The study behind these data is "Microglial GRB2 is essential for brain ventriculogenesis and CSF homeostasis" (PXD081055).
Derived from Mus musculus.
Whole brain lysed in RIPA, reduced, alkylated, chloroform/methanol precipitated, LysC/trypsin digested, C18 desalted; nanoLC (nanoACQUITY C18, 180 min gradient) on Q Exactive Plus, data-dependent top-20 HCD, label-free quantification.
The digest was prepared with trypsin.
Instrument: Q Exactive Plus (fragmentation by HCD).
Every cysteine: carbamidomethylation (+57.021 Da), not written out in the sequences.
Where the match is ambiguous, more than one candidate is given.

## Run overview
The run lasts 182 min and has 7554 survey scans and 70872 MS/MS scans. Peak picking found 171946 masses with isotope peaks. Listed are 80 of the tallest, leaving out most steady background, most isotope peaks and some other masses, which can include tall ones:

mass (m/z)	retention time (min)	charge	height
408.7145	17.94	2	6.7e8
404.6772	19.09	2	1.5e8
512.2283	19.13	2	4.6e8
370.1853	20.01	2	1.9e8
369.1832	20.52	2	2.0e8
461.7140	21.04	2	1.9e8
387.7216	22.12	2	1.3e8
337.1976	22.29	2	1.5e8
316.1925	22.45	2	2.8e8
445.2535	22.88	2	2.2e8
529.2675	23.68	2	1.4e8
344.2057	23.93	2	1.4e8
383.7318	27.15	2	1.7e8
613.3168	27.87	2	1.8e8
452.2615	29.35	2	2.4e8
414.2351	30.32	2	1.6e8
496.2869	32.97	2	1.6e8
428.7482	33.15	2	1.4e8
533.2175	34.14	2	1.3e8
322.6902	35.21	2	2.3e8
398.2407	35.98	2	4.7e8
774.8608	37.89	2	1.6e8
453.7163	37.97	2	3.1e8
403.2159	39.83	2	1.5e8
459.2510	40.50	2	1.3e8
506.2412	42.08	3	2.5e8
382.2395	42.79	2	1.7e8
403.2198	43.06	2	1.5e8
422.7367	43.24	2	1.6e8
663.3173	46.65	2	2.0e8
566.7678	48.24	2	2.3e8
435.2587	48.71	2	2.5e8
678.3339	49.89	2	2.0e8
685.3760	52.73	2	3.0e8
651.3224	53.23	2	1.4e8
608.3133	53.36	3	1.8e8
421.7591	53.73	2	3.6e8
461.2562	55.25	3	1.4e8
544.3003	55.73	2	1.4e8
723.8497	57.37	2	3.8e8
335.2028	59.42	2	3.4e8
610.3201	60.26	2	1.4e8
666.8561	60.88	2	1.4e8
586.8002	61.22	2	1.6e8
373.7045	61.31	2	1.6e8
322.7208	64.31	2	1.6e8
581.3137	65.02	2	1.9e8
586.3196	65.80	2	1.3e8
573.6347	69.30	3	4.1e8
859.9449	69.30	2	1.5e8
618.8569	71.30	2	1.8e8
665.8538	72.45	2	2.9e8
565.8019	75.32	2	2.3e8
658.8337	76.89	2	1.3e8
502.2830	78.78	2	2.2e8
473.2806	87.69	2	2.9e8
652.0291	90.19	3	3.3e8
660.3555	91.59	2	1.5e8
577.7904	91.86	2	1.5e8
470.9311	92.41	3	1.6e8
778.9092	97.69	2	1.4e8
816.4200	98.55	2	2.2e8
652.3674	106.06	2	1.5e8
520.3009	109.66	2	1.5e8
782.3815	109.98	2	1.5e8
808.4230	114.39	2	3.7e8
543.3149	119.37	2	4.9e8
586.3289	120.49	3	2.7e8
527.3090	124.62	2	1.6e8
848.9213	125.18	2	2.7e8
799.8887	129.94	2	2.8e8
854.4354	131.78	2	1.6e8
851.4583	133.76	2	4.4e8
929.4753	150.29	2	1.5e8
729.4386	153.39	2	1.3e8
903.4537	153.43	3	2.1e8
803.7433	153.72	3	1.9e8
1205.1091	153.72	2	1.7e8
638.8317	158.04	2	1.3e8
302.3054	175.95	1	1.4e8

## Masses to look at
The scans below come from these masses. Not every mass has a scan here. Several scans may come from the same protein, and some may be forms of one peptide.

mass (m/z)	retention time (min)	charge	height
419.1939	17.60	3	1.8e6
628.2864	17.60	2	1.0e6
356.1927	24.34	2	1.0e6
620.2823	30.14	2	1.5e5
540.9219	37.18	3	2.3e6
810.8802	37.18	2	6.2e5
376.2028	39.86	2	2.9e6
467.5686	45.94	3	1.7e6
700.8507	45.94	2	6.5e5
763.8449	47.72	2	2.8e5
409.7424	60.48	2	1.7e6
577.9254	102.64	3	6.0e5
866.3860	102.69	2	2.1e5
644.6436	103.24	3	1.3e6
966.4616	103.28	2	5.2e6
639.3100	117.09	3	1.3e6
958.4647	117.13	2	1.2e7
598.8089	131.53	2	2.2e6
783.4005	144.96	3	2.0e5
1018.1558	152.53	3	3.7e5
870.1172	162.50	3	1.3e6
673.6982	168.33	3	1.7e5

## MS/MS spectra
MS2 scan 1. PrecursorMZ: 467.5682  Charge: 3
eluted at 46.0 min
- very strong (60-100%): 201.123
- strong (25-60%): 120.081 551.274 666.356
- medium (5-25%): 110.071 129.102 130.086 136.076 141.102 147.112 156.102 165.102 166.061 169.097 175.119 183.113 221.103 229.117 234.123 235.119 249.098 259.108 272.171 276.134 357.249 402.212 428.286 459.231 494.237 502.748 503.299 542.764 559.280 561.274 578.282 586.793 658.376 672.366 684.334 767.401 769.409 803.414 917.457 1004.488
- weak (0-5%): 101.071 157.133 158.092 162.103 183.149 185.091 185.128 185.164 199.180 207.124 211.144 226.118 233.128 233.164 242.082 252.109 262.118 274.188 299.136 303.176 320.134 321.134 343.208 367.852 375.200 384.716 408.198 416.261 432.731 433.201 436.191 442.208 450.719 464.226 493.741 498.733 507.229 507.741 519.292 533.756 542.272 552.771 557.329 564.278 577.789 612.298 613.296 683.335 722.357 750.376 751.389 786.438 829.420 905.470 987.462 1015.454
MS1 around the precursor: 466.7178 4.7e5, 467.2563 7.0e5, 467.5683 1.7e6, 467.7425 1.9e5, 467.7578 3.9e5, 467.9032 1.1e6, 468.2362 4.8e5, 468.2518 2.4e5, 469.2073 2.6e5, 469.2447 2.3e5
Likeliest peptide: DIAPSNHYSLQR
Estimated confidence: confident
Other possibilities: none
Protein: 2-hydroxyacylsphingosine 1-beta-galactosyltransferase (Ugt8, Q64676)
Identified fragments: 101.071 = Imm-Q, 110.071 = Imm-H, 136.076 = Imm-Y, 141.102 = int(AP-CO), 157.133 = int(IA-CO), 158.092 = y1-NH3, 169.097 = int(AP), 175.119 = y1, 185.091 = int(PS), 185.128 = int(IA), 201.123 = a2, 229.117 = b2, 252.109 = int(NH), 299.136 = int(PSN), 303.176 = y2, 367.852 = y9+++, 402.212 = y6++, 416.261 = y3, 436.191 = int(PSNH), 450.719 = y7-NH3++, 459.231 = y7++, 493.741 = y8-H2O++, 494.237 = y8-NH3++, 502.748 = y8++, 542.272 = y9-H2O++, 542.764 = y9-NH3++, 551.274 = y9++, 577.789 = y10-H2O++, 578.282 = y10-NH3++, 586.793 = y10++, 666.356 = y5, 803.414 = y6, 917.457 = y7, 987.462 = y8-NH3, 1004.488 = y8
Likely co-fragmented peptide: FQTEAPLK [z=2] - 147.112 = y1, 276.134 = b2, 357.249 = y3, 428.286 = y4, 557.329 = y5, 658.376 = y6, 786.438 = y7

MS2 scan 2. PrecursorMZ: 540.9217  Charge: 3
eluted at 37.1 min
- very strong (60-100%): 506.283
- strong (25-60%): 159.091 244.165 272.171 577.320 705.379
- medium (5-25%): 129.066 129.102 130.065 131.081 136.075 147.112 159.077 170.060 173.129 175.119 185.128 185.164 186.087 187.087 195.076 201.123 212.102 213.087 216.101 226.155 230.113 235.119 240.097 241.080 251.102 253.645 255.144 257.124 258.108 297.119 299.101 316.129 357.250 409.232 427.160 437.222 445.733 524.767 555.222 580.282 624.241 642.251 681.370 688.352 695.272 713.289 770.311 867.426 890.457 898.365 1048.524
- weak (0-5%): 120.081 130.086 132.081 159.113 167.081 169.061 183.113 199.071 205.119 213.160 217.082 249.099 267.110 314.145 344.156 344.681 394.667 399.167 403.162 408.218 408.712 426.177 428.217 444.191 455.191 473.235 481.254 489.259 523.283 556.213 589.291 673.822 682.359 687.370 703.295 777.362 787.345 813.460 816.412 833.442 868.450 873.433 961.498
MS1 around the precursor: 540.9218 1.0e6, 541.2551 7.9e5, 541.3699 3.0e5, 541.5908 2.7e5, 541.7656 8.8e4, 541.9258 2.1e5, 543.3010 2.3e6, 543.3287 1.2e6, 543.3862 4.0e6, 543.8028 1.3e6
Likeliest peptide: QEWESAGQQAPHPR
Estimated confidence: confident
Other possibilities: none
Protein: Drebrin-like protein (Dbnl, Q62418)
Identified fragments: 129.066 = int(AG), 131.081 = int(SA-CO), 159.077 = int(SA), 159.091 = Imm-W, 175.119 = y1, 186.087 = int(GQ), 199.071 = int(ES-H2O), 205.119 = y3++, 217.082 = int(ES), 230.113 = a2, 235.119 = int(PH), 240.097 = b2-H2O, 241.080 = b2-NH3, 253.645 = y4++, 255.144 = y2-NH3, 257.124 = int(QQ), 258.108 = b2, 272.171 = y2, 314.145 = int(GQQ), 316.129 = int(EW), 344.156 = int(SAGQ), 344.681 = y6-NH3++, 403.162 = int(WES), 408.712 = y7-NH3++, 409.232 = y3, 426.177 = b3-H2O, 427.160 = b3-NH3, 437.222 = y8-NH3++, 444.191 = b3, 445.733 = y8++, 481.254 = y9++, 489.259 = y4-NH3, 506.283 = y4, 524.767 = y10++, 555.222 = b4-H2O, 577.320 = y5, 580.282 = y11-H2O++, 589.291 = y11++, 642.251 = b5-H2O, 673.822 = y12-NH3++, 688.352 = y6-NH3, 705.379 = y6, 713.289 = b6-H2O, 770.311 = b7-H2O, 816.412 = y7-NH3, 833.442 = y7, 873.433 = y8-NH3, 890.457 = y8, 898.365 = b8-H2O, 961.498 = y9, 1048.524 = y10

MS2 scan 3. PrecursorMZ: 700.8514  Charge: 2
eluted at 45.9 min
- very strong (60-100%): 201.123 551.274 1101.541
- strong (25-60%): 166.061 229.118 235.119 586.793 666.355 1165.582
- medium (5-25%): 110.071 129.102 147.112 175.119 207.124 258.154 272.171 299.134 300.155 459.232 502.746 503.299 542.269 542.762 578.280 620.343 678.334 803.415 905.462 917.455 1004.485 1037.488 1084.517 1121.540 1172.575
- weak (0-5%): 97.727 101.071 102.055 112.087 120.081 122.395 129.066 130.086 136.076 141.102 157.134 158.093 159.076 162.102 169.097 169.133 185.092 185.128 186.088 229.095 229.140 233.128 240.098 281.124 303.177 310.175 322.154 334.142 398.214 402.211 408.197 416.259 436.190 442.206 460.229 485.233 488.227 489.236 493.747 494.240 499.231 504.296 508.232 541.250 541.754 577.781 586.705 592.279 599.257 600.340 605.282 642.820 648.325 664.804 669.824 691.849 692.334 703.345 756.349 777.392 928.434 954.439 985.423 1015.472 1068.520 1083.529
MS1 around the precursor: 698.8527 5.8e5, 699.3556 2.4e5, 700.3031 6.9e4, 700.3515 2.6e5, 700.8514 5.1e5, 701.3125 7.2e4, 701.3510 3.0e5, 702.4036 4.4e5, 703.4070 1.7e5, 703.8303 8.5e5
Same neutral mass as scan 1, at another charge and at about the same time. Shared peaks include that scan's y6, y6++, y7, y7++, y8, y8++, y9++ and y10++.
Likeliest peptide: DIAPSNHYSLQR
Estimated confidence: confident
Other possibilities: none
Protein: 2-hydroxyacylsphingosine 1-beta-galactosyltransferase (Ugt8, Q64676)
Identified fragments: 101.071 = Imm-Q, 110.071 = Imm-H, 112.087 = Imm-R-NH3, 136.076 = Imm-Y, 141.102 = int(AP-CO), 157.134 = int(IA-CO), 158.093 = y1-NH3, 169.097 = int(AP), 175.119 = y1, 185.092 = int(PS), 185.128 = int(IA), 201.123 = a2, 229.118 = b2, 281.124 = int(PSN-H2O), 299.134 = int(PSN), 300.155 = b3, 303.177 = y2, 402.211 = y6++, 416.259 = y3, 436.190 = int(PSNH), 459.232 = y7++, 493.747 = y8-H2O++, 494.240 = y8-NH3++, 502.746 = y8++, 503.299 = y4, 541.250 = b10-NH3++, 541.754 = b10-NH3++ iso1, 542.269 = y9-H2O++, 542.762 = y9-NH3++, 551.274 = y9++, 577.781 = y10-H2O++, 578.280 = y10-NH3++, 586.793 = y10++, 599.257 = int(PSNHY), 605.282 = b11-NH3++, 666.355 = y5, 691.849 = parent-H2O++, 692.334 = parent-NH3++, 803.415 = y6, 917.455 = y7, 1004.485 = y8, 1083.529 = y9-H2O, 1084.517 = y9-NH3, 1101.541 = y9, 1172.575 = y10

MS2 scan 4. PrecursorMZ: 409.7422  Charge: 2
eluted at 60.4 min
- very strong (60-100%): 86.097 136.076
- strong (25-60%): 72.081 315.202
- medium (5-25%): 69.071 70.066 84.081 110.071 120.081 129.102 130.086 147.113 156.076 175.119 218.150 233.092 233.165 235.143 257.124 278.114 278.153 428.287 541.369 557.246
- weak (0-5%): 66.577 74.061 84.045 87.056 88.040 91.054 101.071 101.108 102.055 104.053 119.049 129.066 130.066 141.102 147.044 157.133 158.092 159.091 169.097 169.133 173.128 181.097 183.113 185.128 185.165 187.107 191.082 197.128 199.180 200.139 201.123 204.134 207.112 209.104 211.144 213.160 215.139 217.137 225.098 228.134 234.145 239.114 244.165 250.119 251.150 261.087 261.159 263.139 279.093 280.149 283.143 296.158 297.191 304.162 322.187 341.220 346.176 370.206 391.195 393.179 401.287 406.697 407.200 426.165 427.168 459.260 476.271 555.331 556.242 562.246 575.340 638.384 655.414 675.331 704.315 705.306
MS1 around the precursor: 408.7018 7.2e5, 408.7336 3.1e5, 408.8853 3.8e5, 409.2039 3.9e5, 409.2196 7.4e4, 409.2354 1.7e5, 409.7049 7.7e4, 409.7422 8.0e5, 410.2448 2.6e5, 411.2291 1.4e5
Likeliest peptide: YNLLPAK
Estimated confidence: confident
Other possibilities: none
Protein: 2-hydroxyacylsphingosine 1-beta-galactosyltransferase (Ugt8, Q64676)
Identified fragments: 70.066 = Imm-P, 84.081 = Imm-K-NH3, 86.097 = Imm-L/I, 87.056 = Imm-N, 101.108 = Imm-K, 129.102 = y1-H2O, 130.086 = y1-NH3, 136.076 = Imm-Y, 141.102 = int(PA-CO), 147.113 = y1, 169.097 = int(PA), 200.139 = y2-H2O, 201.123 = y2-NH3, 211.144 = int(LP), 218.150 = y2, 250.119 = a2, 261.087 = b2-NH3, 278.114 = b2, 297.191 = y3-H2O, 315.202 = y3, 391.195 = b3, 428.287 = y4, 541.369 = y5, 638.384 = y6-NH3, 655.414 = y6
Likely co-fragmented peptide: AGVLAHLEEER [z=3] - 129.066 = b2, 175.119 = y1, 228.134 = b3, 304.162 = y2, 341.220 = b4, 562.246 = y4, 675.331 = y5

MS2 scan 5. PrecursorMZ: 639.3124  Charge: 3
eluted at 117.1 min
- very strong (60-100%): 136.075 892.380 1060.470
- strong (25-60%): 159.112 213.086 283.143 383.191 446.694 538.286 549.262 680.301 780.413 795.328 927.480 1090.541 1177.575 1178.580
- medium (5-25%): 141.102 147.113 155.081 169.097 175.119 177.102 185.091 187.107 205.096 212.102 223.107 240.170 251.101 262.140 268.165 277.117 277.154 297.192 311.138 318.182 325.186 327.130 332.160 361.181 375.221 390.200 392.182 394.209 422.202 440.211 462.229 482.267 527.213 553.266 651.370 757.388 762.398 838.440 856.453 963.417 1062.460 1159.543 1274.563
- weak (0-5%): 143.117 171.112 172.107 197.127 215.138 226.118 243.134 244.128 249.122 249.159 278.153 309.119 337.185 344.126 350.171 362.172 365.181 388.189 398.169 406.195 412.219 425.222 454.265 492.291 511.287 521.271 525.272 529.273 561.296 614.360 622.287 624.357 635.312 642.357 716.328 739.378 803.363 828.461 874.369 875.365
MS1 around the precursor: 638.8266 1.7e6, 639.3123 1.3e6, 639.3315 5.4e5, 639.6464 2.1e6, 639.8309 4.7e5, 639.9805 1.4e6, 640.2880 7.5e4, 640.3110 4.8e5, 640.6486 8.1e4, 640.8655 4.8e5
Likeliest peptide: GFIGPGIDVPAPDMSTGER
Estimated confidence: confident
Other possibilities: none
Protein: Glutamate dehydrogenase 1, mitochondrial (Glud1, P26443)
Identified fragments: 175.119 = y1, 177.102 = a2, 205.096 = b2, 212.102 = int(GPG), 223.107 = y4-NH3++, 268.165 = int(IGP), 318.182 = b3, 325.186 = int(IGPG), 344.126 = int(PDM), 361.181 = y3, 383.191 = int(PGID), 398.169 = y7++, 446.694 = y8++, 462.229 = y4, 529.273 = b6, 549.262 = y5, 614.360 = a7, 642.357 = b7, 680.301 = y6, 739.378 = b8-H2O, 757.388 = b8, 795.328 = y7, 828.461 = a9, 838.440 = b9-H2O, 856.453 = b9, 874.369 = y8-H2O, 892.380 = y8, 963.417 = y9, 1060.470 = y10, 1159.543 = y11, 1274.563 = y12
Likely co-fragmented peptide: VSYFEIYLDK [z=2] - 147.113 = y1, 187.107 = b2, 262.140 = y2, 350.171 = b3, 375.221 = y3, 538.286 = y4, 651.370 = y5, 780.413 = y6, 927.480 = y7, 1090.541 = y8, 1177.575 = y9

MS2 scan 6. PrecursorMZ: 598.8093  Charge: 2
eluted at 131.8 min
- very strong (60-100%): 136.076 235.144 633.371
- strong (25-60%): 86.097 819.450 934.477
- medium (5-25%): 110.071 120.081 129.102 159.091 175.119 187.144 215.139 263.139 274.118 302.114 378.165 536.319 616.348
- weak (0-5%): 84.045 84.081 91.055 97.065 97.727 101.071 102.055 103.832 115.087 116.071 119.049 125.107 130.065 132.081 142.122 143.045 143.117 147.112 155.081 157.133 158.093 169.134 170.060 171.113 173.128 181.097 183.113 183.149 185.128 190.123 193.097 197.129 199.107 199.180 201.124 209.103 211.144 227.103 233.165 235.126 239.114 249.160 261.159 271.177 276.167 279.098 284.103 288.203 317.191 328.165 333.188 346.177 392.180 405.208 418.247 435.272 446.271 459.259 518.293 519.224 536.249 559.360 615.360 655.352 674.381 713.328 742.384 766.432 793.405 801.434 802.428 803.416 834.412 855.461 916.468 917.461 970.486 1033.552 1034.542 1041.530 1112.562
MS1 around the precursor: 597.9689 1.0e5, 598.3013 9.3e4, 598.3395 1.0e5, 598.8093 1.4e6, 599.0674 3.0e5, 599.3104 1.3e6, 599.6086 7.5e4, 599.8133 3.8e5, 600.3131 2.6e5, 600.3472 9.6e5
Likeliest peptide: YVDWPTFLR
Estimated confidence: confident
Other possibilities: none
Protein: PHD finger protein 24 (Phf24, Q80TL4)
Identified fragments: 86.097 = Imm-L/I, 120.081 = Imm-F, 136.076 = Imm-Y, 158.093 = y1-NH3, 159.091 = Imm-W, 171.113 = int(PT-CO), 175.119 = y1, 181.097 = int(PT-H2O), 199.107 = int(PT), 233.165 = int(FL-CO), 235.144 = a2, 261.159 = int(FL), 263.139 = b2, 271.177 = y2-NH3, 274.118 = int(DW-CO), 288.203 = y2, 302.114 = int(DW), 317.191 = y5++, 328.165 = int(PTF-H2O), 346.177 = int(PTF), 378.165 = b3, 418.247 = y3-NH3, 435.272 = y3, 459.259 = int(PTFL), 536.319 = y4, 615.360 = y5-H2O, 616.348 = y5-NH3, 633.371 = y5, 801.434 = y6-H2O, 802.428 = y6-NH3, 819.450 = y6, 916.468 = y7-H2O, 934.477 = y7, 1033.552 = y8

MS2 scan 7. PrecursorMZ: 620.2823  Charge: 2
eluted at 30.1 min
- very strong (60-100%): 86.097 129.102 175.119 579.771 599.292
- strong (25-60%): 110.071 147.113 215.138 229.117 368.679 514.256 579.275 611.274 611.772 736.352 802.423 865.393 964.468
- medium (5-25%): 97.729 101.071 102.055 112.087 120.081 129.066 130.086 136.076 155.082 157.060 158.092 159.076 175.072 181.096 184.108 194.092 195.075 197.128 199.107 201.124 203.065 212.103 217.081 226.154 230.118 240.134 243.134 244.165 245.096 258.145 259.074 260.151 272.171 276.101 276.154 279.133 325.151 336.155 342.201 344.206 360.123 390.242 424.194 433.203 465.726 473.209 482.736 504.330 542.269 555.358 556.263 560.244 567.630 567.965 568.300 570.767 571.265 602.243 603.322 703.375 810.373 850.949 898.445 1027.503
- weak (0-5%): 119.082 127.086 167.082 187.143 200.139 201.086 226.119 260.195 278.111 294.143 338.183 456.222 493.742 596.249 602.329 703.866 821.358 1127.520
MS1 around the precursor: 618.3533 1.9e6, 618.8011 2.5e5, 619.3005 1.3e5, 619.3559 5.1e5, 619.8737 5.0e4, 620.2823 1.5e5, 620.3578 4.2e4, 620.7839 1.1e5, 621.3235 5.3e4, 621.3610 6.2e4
Likeliest peptide: QM[Oxidation]VEHGGFYR
Estimated confidence: confident
Other possibilities: none
Protein: Cytoplasmic dynein 1 heavy chain 1 (Dync1h1, Q9JHU4)
Identified fragments: 101.071 = a1, 102.055 = Imm-E, 110.071 = Imm-H, 112.087 = Imm-R-NH3, 120.081 = Imm-F, 136.076 = Imm-Y, 158.092 = y1-NH3, 175.119 = y1, 212.103 = b2-CH4SO, 259.074 = b2-NH3, 276.101 = b2, 338.183 = y2, 368.679 = y6++, 424.194 = y7-H2O++, 433.203 = y7++, 482.736 = y8++, 542.269 = y4, 599.292 = y5, 611.274 = parent-H2O++, 611.772 = parent-NH3++, 736.352 = y6, 865.393 = y7, 964.468 = y8

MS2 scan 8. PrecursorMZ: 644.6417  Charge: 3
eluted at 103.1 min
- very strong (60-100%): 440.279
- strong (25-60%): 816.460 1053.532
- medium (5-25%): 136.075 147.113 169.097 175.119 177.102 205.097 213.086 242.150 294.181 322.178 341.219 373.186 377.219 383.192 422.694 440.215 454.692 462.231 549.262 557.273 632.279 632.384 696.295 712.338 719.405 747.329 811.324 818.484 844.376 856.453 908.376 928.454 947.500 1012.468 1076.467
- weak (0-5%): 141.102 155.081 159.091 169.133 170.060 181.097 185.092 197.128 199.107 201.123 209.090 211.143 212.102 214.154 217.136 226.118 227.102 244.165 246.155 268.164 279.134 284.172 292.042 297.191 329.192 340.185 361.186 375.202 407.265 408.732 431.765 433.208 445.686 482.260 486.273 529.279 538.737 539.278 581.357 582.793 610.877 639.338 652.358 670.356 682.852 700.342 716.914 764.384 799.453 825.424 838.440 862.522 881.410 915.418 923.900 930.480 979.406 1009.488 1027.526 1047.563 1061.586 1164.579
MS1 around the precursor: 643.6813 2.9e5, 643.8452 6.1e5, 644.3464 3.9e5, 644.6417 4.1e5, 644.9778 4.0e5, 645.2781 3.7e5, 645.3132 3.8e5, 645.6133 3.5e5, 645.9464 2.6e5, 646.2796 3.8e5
Compared with scan 5, the neutral mass is about 15.99 Da heavier. Shared peaks include that scan's b2, b6, b9, y1, y3, y4 and y5. Shifted by that mass, divided by the ion's charge: scan 5's y6 to 696.295, y7 to 811.324, y8 to 908.376, y8++ to 454.692, y9 to 979.406.
Likeliest peptide: GFIGPGIDVPAPDM[Oxidation]STGER
Estimated confidence: confident
Other possibilities: none
Protein: Glutamate dehydrogenase 1, mitochondrial (Glud1, P26443)
Identified fragments: 175.119 = y1, 177.102 = a2, 181.097 = y3++, 205.097 = b2, 361.186 = y3, 375.202 = b4, 422.694 = y8-CH4SO++, 445.686 = y8-H2O++, 454.692 = y8++, 462.231 = y4, 529.279 = b6, 538.737 = y10++, 549.262 = y5, 696.295 = y6, 747.329 = y7-CH4SO, 811.324 = y7, 838.440 = b9-H2O, 844.376 = y8-CH4SO, 856.453 = b9, 908.376 = y8, 915.418 = y9-CH4SO, 979.406 = y9, 1012.468 = y10-CH4SO, 1076.467 = y10

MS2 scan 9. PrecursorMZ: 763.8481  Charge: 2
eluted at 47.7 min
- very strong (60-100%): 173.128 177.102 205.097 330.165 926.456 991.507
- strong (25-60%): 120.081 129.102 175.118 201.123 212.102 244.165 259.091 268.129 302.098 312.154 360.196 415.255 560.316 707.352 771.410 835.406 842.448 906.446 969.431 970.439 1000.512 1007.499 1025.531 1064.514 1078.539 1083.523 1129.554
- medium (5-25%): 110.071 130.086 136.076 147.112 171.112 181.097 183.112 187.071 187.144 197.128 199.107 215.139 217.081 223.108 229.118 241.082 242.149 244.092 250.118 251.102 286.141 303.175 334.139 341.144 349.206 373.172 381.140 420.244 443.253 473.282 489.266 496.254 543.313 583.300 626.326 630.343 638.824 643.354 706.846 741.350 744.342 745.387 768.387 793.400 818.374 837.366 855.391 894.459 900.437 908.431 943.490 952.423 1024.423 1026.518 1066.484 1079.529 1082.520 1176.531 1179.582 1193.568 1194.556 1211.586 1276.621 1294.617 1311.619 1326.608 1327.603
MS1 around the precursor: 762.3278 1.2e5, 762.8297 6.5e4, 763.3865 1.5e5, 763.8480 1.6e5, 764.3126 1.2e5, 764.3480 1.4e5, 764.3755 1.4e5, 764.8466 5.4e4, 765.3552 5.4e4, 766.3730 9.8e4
Likeliest peptide: GFEEGTAQM[Oxidation]SLGQR
Estimated confidence: confident
Other possibilities: none
Protein: Peptidyl-prolyl cis-trans isomerase FKBP1B (Fkbp1b, Q9Z2I2)
Identified fragments: 120.081 = Imm-F, 175.118 = y1, 177.102 = a2, 205.097 = b2, 303.175 = y2, 334.139 = b3, 360.196 = y3, 473.282 = y4, 560.316 = y5, 643.354 = y6-CH4SO, 707.352 = y6, 771.410 = y7-CH4SO, 818.374 = y7-NH3, 835.406 = y7, 842.448 = y8-CH4SO, 906.446 = y8, 943.490 = y9-CH4SO, 1000.512 = y10-CH4SO, 1007.499 = y9, 1064.514 = y10, 1129.554 = y11-CH4SO, 1176.531 = y11-NH3, 1193.568 = y11
Likely co-fragmented peptide: SLDGEVGTGQYATTK [z=2] - 147.112 = y1, 201.123 = b2, 349.206 = y3, 373.172 = b4, 420.244 = y4, 768.387 = y7, 926.456 = y9, 1025.531 = y10, 1211.586 = y12, 1326.608 = y13

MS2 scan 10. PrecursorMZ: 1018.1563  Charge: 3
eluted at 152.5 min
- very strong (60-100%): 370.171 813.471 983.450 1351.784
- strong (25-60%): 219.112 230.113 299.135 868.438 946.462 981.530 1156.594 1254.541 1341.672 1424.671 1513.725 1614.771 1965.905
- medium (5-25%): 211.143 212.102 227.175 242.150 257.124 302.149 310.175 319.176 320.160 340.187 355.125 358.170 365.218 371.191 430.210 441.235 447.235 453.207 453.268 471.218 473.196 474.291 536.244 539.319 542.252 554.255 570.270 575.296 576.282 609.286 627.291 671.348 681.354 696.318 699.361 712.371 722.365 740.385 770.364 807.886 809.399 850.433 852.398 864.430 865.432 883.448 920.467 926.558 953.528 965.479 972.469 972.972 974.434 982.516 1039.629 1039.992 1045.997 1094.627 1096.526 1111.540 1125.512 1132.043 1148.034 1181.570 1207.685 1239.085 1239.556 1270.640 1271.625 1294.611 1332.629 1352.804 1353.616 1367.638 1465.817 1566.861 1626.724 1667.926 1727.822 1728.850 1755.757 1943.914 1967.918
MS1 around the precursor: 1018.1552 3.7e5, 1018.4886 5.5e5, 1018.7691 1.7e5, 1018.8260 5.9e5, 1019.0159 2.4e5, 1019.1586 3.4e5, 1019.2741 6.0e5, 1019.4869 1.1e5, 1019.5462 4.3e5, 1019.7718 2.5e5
Likeliest peptide: AFTQQDVATFSELTGDANPLHLSEDFAK
Estimated confidence: confident
Other possibilities: none
Protein: Hydroxyacyl-thioester dehydratase type 2 (Rpp14, J3QMX0)
Identified fragments: 219.112 = b2, 302.149 = b3-H2O, 320.160 = b3, 358.170 = int(TQQ), 365.218 = y3, 430.210 = b4-H2O, 471.218 = int(QQDV), 473.196 = int(TQQD), 576.282 = b5, 609.286 = y5, 671.348 = y12++, 696.318 = y6, 807.886 = y15++, 809.399 = y7, 864.430 = y16++, 946.462 = y8, 972.469 = y18++, 972.972 = y18++ iso1, 1045.997 = y19++, 1096.526 = y20++, 1132.043 = y21++, 1156.594 = y10, 1181.570 = y22++, 1239.085 = y23++, 1270.640 = y11, 1294.611 = y24-NH3++, 1341.672 = y12, 1513.725 = y14, 1614.771 = y15, 1943.914 = y18

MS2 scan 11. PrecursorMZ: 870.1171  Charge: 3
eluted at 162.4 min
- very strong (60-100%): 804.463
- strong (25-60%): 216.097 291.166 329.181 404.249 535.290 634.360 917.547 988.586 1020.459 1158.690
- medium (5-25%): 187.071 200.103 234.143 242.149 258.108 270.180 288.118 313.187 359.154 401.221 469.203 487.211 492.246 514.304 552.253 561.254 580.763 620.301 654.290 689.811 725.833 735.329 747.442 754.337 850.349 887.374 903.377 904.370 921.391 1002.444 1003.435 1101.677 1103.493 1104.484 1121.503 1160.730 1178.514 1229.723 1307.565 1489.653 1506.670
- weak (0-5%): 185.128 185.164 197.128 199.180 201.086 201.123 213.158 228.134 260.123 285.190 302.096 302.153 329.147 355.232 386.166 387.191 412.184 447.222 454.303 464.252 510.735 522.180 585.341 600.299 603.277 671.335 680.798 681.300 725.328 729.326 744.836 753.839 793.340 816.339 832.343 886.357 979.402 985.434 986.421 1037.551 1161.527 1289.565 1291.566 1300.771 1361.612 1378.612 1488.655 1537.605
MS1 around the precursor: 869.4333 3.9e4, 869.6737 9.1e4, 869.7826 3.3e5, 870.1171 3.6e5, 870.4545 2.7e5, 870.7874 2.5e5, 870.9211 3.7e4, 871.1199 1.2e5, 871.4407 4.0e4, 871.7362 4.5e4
Likeliest peptide: no reliable match

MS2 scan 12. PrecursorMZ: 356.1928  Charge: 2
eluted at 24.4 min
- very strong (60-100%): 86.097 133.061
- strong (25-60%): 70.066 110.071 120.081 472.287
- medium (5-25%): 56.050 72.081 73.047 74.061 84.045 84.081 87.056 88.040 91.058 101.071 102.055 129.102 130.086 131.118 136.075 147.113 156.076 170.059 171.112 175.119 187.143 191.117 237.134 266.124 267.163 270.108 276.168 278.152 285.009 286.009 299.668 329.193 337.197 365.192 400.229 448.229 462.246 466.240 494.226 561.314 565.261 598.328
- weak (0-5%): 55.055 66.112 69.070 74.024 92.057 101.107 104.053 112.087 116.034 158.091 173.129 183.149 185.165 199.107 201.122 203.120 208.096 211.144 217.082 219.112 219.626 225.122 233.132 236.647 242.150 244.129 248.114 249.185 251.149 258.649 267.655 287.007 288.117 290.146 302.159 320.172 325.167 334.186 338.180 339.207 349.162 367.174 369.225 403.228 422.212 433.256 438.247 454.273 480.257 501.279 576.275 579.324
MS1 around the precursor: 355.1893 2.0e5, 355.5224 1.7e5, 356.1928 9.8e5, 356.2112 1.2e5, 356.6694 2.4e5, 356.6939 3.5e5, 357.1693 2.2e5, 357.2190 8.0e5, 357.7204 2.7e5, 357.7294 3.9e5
Likeliest peptide: GAHVTIN
Estimated confidence: leaning
Other possibilities: none
Protein: Drebrin-like protein (Dbnl, Q62418), if the peptide is right
Identified fragments: 72.081 = Imm-V, 74.061 = Imm-T, 86.097 = Imm-L/I, 87.056 = Imm-N, 101.071 = a2, 110.071 = Imm-H, 116.034 = y1-NH3, 133.061 = y1, 248.114 = b3-H2O, 266.124 = b3, 320.172 = int(HVT-H2O), 337.197 = a4, 338.180 = int(HVT), 365.192 = b4, 438.247 = a5, 448.229 = b5-H2O, 466.240 = b5, 561.314 = b6-H2O, 579.324 = b6

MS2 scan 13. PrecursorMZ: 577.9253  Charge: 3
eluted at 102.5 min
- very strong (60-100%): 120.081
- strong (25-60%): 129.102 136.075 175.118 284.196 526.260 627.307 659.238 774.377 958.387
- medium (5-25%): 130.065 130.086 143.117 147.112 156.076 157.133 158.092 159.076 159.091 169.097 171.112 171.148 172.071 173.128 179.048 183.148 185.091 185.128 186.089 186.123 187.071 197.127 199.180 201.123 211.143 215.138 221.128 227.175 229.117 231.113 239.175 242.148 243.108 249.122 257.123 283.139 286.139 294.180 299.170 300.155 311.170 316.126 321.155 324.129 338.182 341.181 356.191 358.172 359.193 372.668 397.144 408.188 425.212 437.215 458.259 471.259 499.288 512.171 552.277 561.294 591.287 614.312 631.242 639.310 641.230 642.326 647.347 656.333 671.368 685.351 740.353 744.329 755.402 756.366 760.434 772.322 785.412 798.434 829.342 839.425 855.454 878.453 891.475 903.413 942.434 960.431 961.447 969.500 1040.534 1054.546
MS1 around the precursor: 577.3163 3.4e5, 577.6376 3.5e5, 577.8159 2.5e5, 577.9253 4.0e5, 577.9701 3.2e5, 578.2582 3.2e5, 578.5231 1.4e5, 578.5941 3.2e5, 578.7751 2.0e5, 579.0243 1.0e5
Likeliest peptide: DGSHDFIGEFTTSYR
Estimated confidence: confident
Other possibilities: none
Protein: Copine-5 (Cpne5, Q8JZW4) (or a close relative)
Identified fragments: 120.081 = Imm-F, 136.075 = Imm-Y, 143.117 = int(IG-CO), 158.092 = y1-NH3, 159.076 = int(GE-CO), 171.112 = int(IG), 175.118 = y1, 187.071 = int(GE), 221.128 = int(FT-CO), 231.113 = int(FT-H2O), 249.122 = int(FT), 300.155 = int(IGE), 321.155 = y2-NH3, 338.182 = y2, 397.144 = b4, 408.188 = y3-NH3, 425.212 = y3, 512.171 = b5, 526.260 = y4, 627.307 = y5, 631.242 = a6, 641.230 = b6-H2O, 659.238 = b6, 744.329 = a7, 756.366 = y6-H2O, 772.322 = b7, 774.377 = y6, 829.342 = b8, 903.413 = y7, 942.434 = y8-H2O, 958.387 = b9, 960.431 = y8

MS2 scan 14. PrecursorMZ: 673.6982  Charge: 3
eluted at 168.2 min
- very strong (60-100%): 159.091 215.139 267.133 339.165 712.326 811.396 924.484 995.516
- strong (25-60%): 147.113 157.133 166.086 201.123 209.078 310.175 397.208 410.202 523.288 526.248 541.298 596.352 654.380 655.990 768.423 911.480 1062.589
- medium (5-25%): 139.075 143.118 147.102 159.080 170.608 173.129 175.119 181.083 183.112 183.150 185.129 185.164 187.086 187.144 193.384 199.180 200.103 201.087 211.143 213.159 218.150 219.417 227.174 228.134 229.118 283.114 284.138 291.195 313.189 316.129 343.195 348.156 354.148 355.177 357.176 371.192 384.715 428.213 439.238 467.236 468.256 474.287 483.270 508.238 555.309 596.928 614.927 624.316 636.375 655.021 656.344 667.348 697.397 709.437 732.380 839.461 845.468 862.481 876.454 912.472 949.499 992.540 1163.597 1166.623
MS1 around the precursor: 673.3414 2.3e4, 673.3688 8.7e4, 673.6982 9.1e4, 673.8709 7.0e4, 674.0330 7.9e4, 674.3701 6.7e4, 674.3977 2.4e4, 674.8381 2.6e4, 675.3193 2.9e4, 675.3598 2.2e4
Likeliest peptide: EVQALIAEGIALVWESYK
Estimated confidence: confident
Other possibilities: none
Protein: Cytoplasmic dynein 1 heavy chain 1 (Dync1h1, Q9JHU4)
Identified fragments: 147.113 = y1, 157.133 = int(AL-CO), 159.091 = Imm-W, 185.129 = int(AL), 185.164 = int(LV-CO), 199.180 = int(LI-CO), 200.103 = int(QA), 201.087 = int(AE), 201.123 = a2, 213.159 = int(LV), 227.174 = int(LI), 228.134 = int(VQ), 229.118 = b2, 310.175 = y2, 313.189 = int(QAL), 316.129 = int(WE), 339.165 = b3-H2O, 348.156 = y5-NH3++, 357.176 = b3, 371.192 = int(IAEG), 397.208 = y3, 410.202 = b4-H2O, 428.213 = b4, 508.238 = y4-H2O, 523.288 = b5-H2O, 526.248 = y4, 541.298 = b5, 636.375 = b6-H2O, 654.380 = b6, 712.326 = y5, 811.396 = y6, 911.480 = b9, 924.484 = y7, 995.516 = y8

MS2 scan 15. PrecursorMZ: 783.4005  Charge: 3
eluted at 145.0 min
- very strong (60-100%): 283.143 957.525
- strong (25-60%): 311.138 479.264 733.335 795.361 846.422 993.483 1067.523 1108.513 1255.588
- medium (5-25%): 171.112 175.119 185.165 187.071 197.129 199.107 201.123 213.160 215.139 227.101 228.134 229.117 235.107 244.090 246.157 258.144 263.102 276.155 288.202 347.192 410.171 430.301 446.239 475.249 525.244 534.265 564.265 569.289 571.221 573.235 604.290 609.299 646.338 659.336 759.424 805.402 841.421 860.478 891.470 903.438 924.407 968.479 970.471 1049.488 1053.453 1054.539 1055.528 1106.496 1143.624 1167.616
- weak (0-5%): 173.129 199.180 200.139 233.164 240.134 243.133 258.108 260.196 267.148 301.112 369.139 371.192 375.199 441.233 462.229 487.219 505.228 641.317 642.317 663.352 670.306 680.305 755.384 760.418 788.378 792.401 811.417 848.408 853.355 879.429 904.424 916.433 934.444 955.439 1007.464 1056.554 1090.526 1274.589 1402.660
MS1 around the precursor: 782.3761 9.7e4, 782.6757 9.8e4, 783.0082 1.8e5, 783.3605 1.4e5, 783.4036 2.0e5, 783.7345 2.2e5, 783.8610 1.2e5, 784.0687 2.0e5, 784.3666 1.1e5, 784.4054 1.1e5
Likeliest peptide: LDTSFLEQGDVSVPTLEQLEK
Estimated confidence: confident
Other possibilities: none
Protein: Mevalonate kinase (Mvk, Q9R008)
Identified fragments: 201.123 = a2, 229.117 = b2, 258.144 = y2-H2O, 276.155 = y2, 301.112 = int(QGD), 371.192 = int(LEQ), 441.233 = int(PTLE), 479.264 = y8++, 564.265 = b5, 569.289 = int(PTLEQ), 646.338 = y5, 659.336 = b6-H2O, 759.424 = y6, 788.378 = b7-H2O, 860.478 = y7, 916.433 = b8-H2O, 934.444 = b8, 957.525 = y8, 1106.496 = b10, 1143.624 = y10, 1274.589 = b12-H2O

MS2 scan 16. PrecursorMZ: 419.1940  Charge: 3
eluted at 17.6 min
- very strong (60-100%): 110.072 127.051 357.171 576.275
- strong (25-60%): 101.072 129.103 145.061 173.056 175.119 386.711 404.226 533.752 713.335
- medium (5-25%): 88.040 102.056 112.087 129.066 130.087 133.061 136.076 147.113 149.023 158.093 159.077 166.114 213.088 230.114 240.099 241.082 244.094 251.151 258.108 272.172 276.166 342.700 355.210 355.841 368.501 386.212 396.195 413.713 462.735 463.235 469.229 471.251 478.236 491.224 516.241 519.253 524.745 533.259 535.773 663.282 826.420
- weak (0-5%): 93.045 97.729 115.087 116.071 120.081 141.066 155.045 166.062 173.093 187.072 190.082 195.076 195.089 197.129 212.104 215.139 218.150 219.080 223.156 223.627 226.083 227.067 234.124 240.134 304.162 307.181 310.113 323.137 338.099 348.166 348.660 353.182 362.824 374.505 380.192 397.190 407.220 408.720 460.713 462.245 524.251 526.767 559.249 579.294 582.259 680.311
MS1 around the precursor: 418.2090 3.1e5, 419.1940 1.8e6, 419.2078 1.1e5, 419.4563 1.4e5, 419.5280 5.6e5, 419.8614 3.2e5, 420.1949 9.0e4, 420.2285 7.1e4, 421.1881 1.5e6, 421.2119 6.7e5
Likeliest peptide: GDQELHGDQTR
Estimated confidence: confident
Other possibilities: none
Protein: Cell adhesion molecule 3 (Cadm3, Q99N28)
Identified fragments: 88.040 = Imm-D, 101.072 = Imm-Q, 102.056 = Imm-E, 110.072 = Imm-H, 112.087 = Imm-R-NH3, 145.061 = a2, 155.045 = b2-H2O, 158.093 = y1-NH3, 173.056 = b2, 175.119 = y1, 195.089 = int(HG), 212.104 = int(QT-H2O), 223.156 = int(LH-CO), 230.114 = int(QT), 240.099 = int(QE-H2O), 244.094 = int(DQ), 251.151 = int(LH), 258.108 = int(QE), 276.166 = y2, 310.113 = int(HGD), 348.166 = y6-H2O++, 348.660 = y6-NH3++, 357.171 = y6++, 380.192 = int(ELH), 386.212 = y3-H2O, 404.226 = y3, 413.713 = y7++, 469.229 = y8-H2O++, 478.236 = y8++, 519.253 = y4, 533.259 = y9-H2O++, 533.752 = y9-NH3++, 559.249 = y5-NH3, 576.275 = y5, 663.282 = b6-NH3, 713.335 = y6, 826.420 = y7

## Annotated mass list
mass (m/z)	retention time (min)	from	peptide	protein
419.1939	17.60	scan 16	GDQELHGDQTR	Cadm3
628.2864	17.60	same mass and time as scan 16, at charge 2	GDQELHGDQTR	Cadm3
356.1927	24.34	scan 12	GAHVTIN (uncertain)	Dbnl, if the peptide is right
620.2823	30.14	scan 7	QM[Oxidation]VEHGGFYR	Dync1h1
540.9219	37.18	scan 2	QEWESAGQQAPHPR	Dbnl
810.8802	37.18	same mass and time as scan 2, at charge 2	QEWESAGQQAPHPR	Dbnl
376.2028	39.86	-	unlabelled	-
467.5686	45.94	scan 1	DIAPSNHYSLQR	Ugt8
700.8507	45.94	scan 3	DIAPSNHYSLQR	Ugt8
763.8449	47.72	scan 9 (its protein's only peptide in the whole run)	GFEEGTAQM[Oxidation]SLGQR	Fkbp1b (rests on one peptide)
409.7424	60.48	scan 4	YNLLPAK	Ugt8
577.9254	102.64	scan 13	DGSHDFIGEFTTSYR	Cpne5 (or a close relative)
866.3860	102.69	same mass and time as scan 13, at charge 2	DGSHDFIGEFTTSYR	Cpne5 (or a close relative)
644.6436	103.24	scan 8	GFIGPGIDVPAPDM[Oxidation]STGER	Glud1
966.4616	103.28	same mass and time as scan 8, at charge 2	GFIGPGIDVPAPDM[Oxidation]STGER	Glud1
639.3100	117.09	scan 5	GFIGPGIDVPAPDMSTGER	Glud1
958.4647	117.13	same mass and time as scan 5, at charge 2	GFIGPGIDVPAPDMSTGER	Glud1
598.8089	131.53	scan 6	YVDWPTFLR	Phf24
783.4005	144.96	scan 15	LDTSFLEQGDVSVPTLEQLEK	Mvk
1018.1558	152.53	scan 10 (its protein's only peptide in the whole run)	AFTQQDVATFSELTGDANPLHLSEDFAK	Rpp14 (rests on one peptide)
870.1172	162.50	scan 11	unlabelled	-
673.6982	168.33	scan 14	EVQALIAEGIALVWESYK	Dync1h1

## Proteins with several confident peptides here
- Scans 1, 3 and 4: 2 peptides of 2-hydroxyacylsphingosine 1-beta-galactosyltransferase (Ugt8, Q64676). These scans cover residues 61-72 and 222-228 of its 541 residues.
- Scans 7 and 14: 2 peptides of Cytoplasmic dynein 1 heavy chain 1 (Dync1h1, Q9JHU4). These scans cover residues 809-826 and 2683-2692 of its 4644 residues.